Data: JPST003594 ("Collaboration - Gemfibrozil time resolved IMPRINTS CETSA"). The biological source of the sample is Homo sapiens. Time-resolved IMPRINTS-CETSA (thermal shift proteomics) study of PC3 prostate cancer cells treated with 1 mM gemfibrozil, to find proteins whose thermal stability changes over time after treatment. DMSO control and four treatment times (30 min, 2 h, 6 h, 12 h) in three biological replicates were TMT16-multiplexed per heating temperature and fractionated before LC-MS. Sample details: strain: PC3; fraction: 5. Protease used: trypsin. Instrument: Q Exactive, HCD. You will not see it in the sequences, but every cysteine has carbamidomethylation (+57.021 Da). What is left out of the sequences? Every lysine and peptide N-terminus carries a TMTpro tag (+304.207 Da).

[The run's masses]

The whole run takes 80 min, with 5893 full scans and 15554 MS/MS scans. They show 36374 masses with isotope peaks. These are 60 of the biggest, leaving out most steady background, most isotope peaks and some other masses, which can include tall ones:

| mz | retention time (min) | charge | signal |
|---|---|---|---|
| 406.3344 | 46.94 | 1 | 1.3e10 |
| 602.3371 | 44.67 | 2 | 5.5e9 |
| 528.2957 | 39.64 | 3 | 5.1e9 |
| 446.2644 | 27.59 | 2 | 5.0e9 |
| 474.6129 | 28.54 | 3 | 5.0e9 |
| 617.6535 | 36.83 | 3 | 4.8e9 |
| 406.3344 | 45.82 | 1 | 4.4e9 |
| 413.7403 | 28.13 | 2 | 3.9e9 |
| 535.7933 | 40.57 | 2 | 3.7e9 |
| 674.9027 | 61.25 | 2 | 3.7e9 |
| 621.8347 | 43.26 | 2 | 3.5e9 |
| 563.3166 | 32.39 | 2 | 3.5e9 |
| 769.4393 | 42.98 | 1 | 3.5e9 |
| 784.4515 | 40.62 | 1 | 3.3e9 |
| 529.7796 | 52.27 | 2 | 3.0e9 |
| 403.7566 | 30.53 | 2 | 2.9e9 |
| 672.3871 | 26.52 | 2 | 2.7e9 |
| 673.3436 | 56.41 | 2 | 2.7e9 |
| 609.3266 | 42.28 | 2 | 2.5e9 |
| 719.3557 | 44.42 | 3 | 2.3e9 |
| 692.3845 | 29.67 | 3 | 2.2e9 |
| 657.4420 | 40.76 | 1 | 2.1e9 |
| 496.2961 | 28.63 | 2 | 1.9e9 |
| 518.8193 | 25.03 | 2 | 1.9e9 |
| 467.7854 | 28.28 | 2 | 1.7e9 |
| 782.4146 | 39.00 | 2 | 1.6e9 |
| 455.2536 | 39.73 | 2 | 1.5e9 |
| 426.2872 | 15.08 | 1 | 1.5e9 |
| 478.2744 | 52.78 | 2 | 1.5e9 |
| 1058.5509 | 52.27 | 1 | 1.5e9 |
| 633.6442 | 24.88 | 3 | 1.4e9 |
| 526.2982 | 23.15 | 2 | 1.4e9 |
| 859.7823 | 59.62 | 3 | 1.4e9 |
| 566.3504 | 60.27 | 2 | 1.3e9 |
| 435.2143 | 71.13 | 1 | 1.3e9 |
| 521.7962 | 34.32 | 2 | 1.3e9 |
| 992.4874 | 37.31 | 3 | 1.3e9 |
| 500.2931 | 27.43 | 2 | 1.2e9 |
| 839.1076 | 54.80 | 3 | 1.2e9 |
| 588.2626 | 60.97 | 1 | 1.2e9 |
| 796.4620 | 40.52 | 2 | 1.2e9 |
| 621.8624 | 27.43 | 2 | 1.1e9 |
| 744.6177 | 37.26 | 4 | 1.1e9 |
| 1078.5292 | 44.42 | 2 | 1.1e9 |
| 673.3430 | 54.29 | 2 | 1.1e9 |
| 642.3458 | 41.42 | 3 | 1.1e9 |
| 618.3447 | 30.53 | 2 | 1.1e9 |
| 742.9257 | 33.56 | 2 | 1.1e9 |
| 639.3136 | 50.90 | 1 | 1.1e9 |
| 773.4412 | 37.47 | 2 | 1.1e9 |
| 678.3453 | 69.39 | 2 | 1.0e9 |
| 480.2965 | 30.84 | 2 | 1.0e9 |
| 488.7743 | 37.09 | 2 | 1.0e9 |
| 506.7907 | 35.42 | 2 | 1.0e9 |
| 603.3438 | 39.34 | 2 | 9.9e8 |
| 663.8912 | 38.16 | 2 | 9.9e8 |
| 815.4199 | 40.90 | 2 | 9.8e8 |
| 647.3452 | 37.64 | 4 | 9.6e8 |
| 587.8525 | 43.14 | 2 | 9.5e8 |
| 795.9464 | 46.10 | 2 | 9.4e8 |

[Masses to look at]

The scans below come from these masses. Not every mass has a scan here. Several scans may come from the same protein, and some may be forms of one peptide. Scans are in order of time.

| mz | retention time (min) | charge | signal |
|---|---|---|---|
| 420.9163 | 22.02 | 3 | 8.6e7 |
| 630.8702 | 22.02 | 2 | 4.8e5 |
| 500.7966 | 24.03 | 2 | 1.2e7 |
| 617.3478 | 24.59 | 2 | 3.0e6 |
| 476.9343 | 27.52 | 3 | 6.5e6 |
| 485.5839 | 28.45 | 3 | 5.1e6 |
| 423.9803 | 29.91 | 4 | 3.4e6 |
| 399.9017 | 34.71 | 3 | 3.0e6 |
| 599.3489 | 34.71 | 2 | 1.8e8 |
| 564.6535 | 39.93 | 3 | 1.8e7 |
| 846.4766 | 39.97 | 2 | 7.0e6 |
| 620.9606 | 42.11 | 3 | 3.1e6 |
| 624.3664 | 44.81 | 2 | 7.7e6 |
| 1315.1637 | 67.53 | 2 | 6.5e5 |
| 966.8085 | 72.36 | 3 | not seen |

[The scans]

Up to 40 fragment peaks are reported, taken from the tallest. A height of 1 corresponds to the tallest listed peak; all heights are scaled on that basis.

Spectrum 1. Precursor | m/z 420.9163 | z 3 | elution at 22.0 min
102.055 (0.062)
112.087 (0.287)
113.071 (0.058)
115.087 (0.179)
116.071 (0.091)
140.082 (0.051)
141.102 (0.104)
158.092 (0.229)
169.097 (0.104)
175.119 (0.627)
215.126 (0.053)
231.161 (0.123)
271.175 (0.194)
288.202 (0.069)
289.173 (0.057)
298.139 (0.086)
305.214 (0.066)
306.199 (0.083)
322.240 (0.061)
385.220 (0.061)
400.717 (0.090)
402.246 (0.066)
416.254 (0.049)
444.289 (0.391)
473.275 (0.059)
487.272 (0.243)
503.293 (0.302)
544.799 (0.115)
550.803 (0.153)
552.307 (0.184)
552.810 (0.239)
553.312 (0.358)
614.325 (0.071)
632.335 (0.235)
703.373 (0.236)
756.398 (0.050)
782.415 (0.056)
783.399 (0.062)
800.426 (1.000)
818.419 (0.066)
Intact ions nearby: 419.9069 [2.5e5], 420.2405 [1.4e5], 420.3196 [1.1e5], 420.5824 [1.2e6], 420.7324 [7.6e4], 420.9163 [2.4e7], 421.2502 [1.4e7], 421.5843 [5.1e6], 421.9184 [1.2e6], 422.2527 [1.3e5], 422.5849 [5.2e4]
Match: RPAETNLR - very high, 99%
Matched peaks: 102.055 (imm E) | 112.087 (imm R-NH3) | 141.102 (int(PA-CO)) | 158.092 (y1-NH3) | 169.097 (int(PA)) | 175.119 (y1) | 231.161 (b1++) | 271.175 (y2-NH3) | 288.202 (y2) | 298.139 (int(PAE)) | 305.214 (cleaved tag) | 306.199 (b3-H2O++) | 385.220 (y3-NH3) | 400.717 (y7++) | 402.246 (y3) | 487.272 (b6++) | 503.293 (y4) | 614.325 (y5-H2O) | 632.335 (y5) | 703.373 (y6) | 782.415 (y7-H2O) | 783.399 (y7-NH3) | 800.426 (y7)

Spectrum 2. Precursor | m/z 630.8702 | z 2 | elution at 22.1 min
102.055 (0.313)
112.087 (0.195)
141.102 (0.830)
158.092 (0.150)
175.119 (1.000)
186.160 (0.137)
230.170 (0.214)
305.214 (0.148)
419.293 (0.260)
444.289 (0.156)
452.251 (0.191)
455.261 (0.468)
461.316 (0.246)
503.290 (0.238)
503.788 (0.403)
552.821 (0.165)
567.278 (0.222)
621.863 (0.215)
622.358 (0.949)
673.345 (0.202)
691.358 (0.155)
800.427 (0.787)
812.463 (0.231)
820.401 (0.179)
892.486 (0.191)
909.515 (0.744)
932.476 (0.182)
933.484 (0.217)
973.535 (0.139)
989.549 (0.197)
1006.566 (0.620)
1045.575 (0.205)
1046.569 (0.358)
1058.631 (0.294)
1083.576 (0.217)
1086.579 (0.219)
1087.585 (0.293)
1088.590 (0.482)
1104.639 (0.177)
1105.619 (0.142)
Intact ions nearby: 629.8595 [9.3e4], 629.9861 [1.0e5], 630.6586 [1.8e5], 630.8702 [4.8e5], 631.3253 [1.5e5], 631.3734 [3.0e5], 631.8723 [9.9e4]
The same neutral mass as scan 1, in a different charge state and at about the same time. Shared peaks include scan 1's y1, y4 and y7.
Match: RPAETNLR - high, 95%
Matched peaks: 102.055 (imm E) | 112.087 (imm R-NH3) | 158.092 (y1-NH3) | 175.119 (y1) | 305.214 (cleaved tag) | 461.316 (b1) | 503.290 (y4) | 621.863 (p-H2O++) | 622.358 (p-NH3++) | 800.427 (y7) | 973.535 (b6)

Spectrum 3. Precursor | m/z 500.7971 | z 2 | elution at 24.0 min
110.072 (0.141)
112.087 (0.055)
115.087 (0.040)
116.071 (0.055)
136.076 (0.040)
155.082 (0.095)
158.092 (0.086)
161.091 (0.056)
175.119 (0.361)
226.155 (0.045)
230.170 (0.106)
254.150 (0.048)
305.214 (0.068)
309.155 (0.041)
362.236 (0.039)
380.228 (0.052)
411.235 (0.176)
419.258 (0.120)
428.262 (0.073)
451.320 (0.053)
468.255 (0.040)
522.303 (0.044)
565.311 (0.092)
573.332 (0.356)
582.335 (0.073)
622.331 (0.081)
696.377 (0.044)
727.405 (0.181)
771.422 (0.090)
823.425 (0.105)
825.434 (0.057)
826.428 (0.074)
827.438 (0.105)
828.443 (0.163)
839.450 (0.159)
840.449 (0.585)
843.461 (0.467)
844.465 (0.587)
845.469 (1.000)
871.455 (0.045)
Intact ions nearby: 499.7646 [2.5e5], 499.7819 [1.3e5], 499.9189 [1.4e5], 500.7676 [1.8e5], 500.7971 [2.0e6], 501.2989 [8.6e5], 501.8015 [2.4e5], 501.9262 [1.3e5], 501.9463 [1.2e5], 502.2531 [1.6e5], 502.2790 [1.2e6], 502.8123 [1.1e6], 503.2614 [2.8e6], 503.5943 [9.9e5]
Match: GGPGPGVR - very high, 98%
Matched peaks: 112.087 (imm R-NH3) | 158.092 (y1-NH3) | 175.119 (y1) | 254.150 (int(PGV)) | 305.214 (cleaved tag) | 309.155 (int(GPGP)) | 362.236 (b1) | 411.235 (y4-NH3) | 419.258 (b2) | 428.262 (y4) | 468.255 (y5-NH3) | 565.311 (y6-NH3) | 573.332 (b4) | 582.335 (y6) | 622.331 (y7-NH3) | 727.405 (b6)

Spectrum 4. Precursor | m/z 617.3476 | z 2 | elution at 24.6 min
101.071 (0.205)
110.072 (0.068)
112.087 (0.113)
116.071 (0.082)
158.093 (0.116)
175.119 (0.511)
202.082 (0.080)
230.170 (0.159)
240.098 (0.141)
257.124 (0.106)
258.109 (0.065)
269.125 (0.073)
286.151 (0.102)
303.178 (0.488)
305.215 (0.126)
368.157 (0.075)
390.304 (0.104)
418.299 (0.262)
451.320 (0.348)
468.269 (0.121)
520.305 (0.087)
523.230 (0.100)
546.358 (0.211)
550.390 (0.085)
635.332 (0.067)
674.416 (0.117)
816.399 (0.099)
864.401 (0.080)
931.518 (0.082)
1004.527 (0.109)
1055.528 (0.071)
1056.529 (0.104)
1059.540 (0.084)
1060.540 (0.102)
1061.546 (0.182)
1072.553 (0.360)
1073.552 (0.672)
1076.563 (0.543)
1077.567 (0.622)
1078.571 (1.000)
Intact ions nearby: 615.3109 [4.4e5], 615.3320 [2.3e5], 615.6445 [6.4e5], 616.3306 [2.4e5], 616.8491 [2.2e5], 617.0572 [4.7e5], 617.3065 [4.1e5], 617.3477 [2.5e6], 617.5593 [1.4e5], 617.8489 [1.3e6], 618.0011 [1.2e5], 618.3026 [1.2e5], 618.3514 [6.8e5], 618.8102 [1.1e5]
Match: LQQQEQR - very high, 98%
Matched peaks: 101.071 (imm Q) | 112.087 (imm R-NH3) | 158.093 (y1-NH3) | 175.119 (y1) | 286.151 (y2-NH3) | 303.178 (y2) | 305.215 (cleaved tag) | 390.304 (a1) | 418.299 (b1) | 546.358 (b2) | 674.416 (b3) | 816.399 (y6) | 931.518 (b5)

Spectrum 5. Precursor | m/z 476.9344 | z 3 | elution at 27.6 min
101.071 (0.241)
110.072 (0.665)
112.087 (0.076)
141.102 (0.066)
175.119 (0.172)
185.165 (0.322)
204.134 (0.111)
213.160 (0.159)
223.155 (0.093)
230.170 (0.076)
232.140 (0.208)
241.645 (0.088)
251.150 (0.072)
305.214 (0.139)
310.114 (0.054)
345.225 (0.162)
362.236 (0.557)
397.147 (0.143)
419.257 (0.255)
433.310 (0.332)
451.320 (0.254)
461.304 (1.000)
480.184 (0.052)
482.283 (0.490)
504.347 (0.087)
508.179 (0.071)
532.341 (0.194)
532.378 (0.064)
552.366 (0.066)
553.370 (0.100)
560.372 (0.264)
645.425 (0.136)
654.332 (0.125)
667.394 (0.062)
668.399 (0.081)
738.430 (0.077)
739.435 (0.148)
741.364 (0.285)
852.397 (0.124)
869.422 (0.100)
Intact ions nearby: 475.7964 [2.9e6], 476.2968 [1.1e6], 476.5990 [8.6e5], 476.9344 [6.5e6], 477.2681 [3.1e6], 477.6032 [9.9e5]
Match: GVVQSGDHIGR - very high, 99%
Matched peaks: 101.071 (imm Q) | 110.072 (imm H) | 112.087 (imm R-NH3) | 175.119 (y1) | 223.155 (int(HI-CO)) | 232.140 (y2) | 241.645 (y4++) | 251.150 (int(HI)) | 305.214 (cleaved tag) | 310.114 (int(GDH)) | 345.225 (y3) | 362.236 (b1) | 397.147 (int(SGDH)) | 433.310 (a2) | 461.304 (b2) | 482.283 (y4) | 532.378 (a3) | 560.372 (b3) | 654.332 (y6) | 741.364 (y7) | 852.397 (y8-NH3) | 869.422 (y8)

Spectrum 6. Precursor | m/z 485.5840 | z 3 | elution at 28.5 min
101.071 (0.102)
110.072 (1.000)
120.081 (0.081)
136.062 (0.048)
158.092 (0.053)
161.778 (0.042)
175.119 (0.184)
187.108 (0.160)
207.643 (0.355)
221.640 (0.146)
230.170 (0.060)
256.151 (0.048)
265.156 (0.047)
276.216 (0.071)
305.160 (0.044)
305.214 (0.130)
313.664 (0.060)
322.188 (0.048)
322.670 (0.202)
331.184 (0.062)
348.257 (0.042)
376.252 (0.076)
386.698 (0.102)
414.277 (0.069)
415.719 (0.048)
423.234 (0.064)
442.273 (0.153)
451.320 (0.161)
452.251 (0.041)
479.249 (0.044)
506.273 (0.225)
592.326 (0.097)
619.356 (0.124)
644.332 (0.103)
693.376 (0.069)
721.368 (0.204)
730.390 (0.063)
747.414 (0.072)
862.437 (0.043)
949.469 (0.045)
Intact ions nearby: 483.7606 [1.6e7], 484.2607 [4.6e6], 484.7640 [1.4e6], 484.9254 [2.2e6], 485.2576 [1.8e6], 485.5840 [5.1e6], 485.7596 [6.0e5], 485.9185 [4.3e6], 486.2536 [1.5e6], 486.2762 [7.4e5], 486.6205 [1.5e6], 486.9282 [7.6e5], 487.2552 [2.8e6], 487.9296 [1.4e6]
Match: HSDQIM[+15.9949]TFR - very high, 99%
Matched peaks: 101.071 (imm Q) | 110.072 (imm H) | 120.081 (imm F) | 158.092 (y1-NH3) | 175.119 (y1) | 221.640 (b1++) | 256.151 (b2-H2O++) | 265.156 (b2++) | 305.160 (y2-NH3) | 305.214 (cleaved tag) | 313.664 (b3-H2O++) | 322.188 (y2) | 322.670 (b3++) | 386.698 (b4++) | 414.277 (a1) | 423.234 (y3) | 442.273 (b1) | 506.273 (y4-CH4SO) | 619.356 (y5-CH4SO) | 644.332 (b3) | 747.414 (y6-CH4SO) | 862.437 (y7-CH4SO) | 949.469 (y8-CH4SO)

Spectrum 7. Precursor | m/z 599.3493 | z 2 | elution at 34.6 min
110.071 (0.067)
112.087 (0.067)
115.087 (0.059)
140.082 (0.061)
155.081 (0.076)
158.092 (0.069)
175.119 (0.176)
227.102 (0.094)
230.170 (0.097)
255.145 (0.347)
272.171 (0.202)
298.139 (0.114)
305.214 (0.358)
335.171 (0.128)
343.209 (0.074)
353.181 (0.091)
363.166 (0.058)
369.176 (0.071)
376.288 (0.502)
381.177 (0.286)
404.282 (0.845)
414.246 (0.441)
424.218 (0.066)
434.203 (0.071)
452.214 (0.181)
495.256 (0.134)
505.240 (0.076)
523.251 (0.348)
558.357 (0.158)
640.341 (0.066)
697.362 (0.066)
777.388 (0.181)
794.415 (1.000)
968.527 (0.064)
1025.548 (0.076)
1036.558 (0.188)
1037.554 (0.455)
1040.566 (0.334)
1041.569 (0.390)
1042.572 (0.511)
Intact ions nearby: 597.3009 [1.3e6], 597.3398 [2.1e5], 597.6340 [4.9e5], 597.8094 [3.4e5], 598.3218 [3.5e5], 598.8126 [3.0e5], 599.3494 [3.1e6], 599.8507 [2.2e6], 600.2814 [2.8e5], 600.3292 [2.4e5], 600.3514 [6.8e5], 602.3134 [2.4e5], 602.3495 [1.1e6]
Match: VPGPEAAPR - very high, 99%
Matched peaks: 112.087 (imm R-NH3) | 155.081 (int(PG)) | 158.092 (y1-NH3) | 175.119 (y1) | 227.102 (int(PE)) | 255.145 (y2-NH3) | 272.171 (y2) | 298.139 (int(PEA)) | 305.214 (cleaved tag) | 343.209 (y3) | 369.176 (int(PEAA)) | 376.288 (a1) | 381.177 (int(PGPE)) | 404.282 (b1) | 414.246 (y4) | 452.214 (int(PGPEA)) | 523.251 (int(PGPEAA)) | 558.357 (b3) | 640.341 (y6) | 697.362 (y7) | 777.388 (y8-NH3) | 794.415 (y8)

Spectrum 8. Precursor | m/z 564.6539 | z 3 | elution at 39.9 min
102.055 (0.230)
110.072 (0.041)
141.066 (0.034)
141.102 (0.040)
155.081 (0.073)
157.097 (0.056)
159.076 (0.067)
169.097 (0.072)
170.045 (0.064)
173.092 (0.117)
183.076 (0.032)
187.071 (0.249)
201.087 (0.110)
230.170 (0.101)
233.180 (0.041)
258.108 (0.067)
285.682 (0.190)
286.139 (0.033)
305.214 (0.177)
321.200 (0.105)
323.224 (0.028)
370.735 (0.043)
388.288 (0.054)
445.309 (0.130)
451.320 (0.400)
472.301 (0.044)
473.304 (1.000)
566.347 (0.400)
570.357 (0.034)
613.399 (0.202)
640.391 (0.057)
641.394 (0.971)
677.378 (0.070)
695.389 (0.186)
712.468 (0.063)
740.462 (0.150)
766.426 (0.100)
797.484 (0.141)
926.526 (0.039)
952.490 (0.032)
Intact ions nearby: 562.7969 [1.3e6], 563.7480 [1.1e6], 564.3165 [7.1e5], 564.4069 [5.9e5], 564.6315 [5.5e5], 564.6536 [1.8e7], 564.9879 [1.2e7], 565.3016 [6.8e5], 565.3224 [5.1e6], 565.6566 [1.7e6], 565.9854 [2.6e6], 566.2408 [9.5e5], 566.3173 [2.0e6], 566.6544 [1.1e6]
Match: PAPAVGEAEDK - very high, 99%
Matched peaks: 102.055 (imm E) | 141.102 (int(AP-CO)) | 157.097 (int(VG)) | 159.076 (int(GE-CO)) | 169.097 (int(AP)) | 173.092 (int(EA-CO)) | 183.076 (int(EA-H2O)) | 187.071 (int(GE)) | 201.087 (int(EA)) | 258.108 (int(GEA)) | 286.139 (int(VGE)) | 305.214 (cleaved tag) | 445.309 (a2) | 451.320 (y1) | 473.304 (b2) | 566.347 (y2) | 570.357 (b3) | 613.399 (a4) | 641.394 (b4) | 677.378 (y3-H2O) | 695.389 (y3) | 712.468 (a5) | 740.462 (b5) | 766.426 (y4) | 797.484 (b6) | 926.526 (b7) | 952.490 (y6)

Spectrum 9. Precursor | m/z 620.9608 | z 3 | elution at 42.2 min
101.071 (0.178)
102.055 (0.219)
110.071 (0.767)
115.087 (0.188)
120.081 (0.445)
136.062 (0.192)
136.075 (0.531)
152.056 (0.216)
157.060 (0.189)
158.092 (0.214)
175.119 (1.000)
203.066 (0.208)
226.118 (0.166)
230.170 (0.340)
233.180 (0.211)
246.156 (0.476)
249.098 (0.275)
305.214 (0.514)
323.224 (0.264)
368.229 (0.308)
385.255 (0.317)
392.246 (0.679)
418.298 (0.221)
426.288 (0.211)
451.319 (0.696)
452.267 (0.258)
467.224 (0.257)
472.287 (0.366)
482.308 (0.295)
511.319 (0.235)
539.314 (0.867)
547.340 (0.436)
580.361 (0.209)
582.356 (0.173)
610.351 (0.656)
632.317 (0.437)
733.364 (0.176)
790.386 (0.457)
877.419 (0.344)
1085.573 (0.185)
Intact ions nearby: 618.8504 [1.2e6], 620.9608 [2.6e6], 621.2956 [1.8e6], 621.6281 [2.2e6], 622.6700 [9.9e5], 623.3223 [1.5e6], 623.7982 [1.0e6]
Match: SFASDGDSGTCSPLR - very high, 99%
Matched peaks: 120.081 (imm F) | 158.092 (y1-NH3) | 175.119 (y1) | 203.066 (int(SD)) | 305.214 (cleaved tag) | 368.229 (y3-NH3) | 385.255 (y3) | 392.246 (b1) | 472.287 (y4) | 511.319 (a2) | 539.314 (b2) | 582.356 (a3) | 610.351 (b3) | 632.317 (y5) | 733.364 (y6) | 790.386 (y7) | 877.419 (y8)

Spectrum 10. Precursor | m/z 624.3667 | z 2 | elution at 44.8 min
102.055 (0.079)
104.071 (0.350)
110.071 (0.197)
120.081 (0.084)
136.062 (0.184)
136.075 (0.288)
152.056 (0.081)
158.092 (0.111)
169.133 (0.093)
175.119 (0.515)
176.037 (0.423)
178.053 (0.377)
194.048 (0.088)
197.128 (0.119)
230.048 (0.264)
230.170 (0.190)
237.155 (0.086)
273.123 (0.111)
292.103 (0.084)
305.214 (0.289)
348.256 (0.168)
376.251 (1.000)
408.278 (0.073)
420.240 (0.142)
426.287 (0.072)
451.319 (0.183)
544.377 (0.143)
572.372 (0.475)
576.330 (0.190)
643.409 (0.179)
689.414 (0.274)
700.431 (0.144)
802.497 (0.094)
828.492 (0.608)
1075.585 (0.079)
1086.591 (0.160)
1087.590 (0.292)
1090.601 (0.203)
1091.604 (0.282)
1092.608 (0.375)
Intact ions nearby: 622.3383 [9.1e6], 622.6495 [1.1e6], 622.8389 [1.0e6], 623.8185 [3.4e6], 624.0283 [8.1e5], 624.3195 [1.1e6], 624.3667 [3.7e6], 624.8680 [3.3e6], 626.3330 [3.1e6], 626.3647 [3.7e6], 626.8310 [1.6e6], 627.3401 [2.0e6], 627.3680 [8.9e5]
Match: DGVLLAAER - very high, 99%
Matched peaks: 102.055 (imm E) | 158.092 (y1-NH3) | 175.119 (y1) | 305.214 (cleaved tag) | 420.240 (b1) | 576.330 (b3) | 689.414 (b4) | 802.497 (b5) | 828.492 (y8)

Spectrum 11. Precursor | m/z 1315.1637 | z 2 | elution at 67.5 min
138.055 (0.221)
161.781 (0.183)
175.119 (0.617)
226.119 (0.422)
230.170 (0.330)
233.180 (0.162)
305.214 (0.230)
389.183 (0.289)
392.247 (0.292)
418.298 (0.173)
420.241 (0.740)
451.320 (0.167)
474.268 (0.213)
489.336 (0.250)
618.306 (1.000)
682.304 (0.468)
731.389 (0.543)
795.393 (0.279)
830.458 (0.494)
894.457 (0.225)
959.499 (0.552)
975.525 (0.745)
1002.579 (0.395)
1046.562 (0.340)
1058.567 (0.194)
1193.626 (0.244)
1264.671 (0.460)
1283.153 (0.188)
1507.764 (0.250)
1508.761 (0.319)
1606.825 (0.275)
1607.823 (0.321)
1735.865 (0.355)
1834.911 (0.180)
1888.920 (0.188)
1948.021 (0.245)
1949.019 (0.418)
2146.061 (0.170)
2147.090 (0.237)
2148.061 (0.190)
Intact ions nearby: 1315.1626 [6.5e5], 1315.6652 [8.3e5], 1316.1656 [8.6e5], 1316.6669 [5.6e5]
Match: DM[+15.9949]DLVEVNEAFAPQYLAVER - very high, 99%
Matched peaks: 175.119 (y1) | 226.119 (int(PQ)) | 305.214 (cleaved tag) | 389.183 (int(PQY)) | 392.247 (a1) | 420.241 (b1) | 474.268 (y4) | 618.306 (b3-CH4SO) | 682.304 (b3) | 731.389 (b4-CH4SO) | 795.393 (b4) | 830.458 (b5-CH4SO) | 894.457 (b5) | 959.499 (b6-CH4SO) | 975.525 (y8) | 1046.562 (y9) | 1058.567 (b7-CH4SO) | 1193.626 (y10) | 1264.671 (y11) | 1507.764 (y13) | 1508.761 (y13 isotope) | 1606.825 (y14) | 1607.823 (y14 isotope) | 1735.865 (y15) | 1948.021 (y17) | 1949.019 (y17 isotope)

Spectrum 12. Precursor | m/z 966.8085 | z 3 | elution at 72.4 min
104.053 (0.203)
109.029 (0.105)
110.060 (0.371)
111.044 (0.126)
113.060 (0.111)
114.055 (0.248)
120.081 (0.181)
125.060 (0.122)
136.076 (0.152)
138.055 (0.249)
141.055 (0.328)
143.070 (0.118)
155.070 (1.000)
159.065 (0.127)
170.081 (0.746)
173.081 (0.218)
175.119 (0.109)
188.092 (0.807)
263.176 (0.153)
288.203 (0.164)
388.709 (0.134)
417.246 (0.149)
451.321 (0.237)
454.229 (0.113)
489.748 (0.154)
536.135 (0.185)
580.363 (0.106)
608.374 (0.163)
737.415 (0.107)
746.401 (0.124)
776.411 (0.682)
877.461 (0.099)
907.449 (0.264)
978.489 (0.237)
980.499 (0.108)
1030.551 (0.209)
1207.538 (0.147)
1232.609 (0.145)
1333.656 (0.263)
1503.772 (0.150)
Match: LNEDMACSVAGITSDANVLTN[+0.9840]ELR - high, 85%; alternatively another sequence or form - very low, 15%
Matched peaks: 104.053 (imm M) | 175.119 (y1) | 288.203 (y2) | 417.246 (y3) | 746.401 (y6) | 776.411 (b4) | 907.449 (b5) | 978.489 (b6) | 1030.551 (y9) | 1207.538 (b8-H2O) | 1232.609 (y11) | 1333.656 (y12) | 1503.772 (y14)

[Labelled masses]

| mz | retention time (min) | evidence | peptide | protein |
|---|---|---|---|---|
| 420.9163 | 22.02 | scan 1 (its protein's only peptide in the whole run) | RPAETNLR | GLUL (rests on one peptide) |
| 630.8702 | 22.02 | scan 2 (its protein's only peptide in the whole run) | RPAETNLR | GLUL (rests on one peptide) |
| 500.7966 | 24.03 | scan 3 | GGPGPGVR | PAXX |
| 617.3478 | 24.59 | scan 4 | LQQQEQR | CEP170 |
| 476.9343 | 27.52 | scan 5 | GVVQSGDHIGR | UBE2O |
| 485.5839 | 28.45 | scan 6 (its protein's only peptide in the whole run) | HSDQIM[+15.9949]TFR | ABRAXAS1 (rests on one peptide) |
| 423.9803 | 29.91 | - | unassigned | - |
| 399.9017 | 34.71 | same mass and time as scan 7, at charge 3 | VPGPEAAPR | PAXX |
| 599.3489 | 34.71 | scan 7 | VPGPEAAPR | PAXX |
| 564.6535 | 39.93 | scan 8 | PAPAVGEAEDK | YBX3 |
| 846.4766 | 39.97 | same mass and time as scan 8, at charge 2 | PAPAVGEAEDK | YBX3 |
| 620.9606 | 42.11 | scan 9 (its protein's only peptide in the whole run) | SFASDGDSGTCSPLR | ADD1 (rests on one peptide) |
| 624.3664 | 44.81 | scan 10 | DGVLLAAER | PSMA4 |
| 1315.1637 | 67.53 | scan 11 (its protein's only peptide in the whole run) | DM[+15.9949]DLVEVNEAFAPQYLAVER | ACAA2 (rests on one peptide) |
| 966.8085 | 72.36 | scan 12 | LNEDMACSVAGITSDANVLTN[+0.9840]ELR | PSMA4 |

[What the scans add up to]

- Scans 3 and 7: 2 peptides of Protein PAXX (PAXX, Q9BUH6). These scans cover residues 112-120 and 170-177 of its 204 residues.
- Scans 10 and 12: 2 peptides of Proteasome subunit alpha type-4 (PSMA4, P25789). These scans cover residues 41-49 and 68-91 of its 261 residues.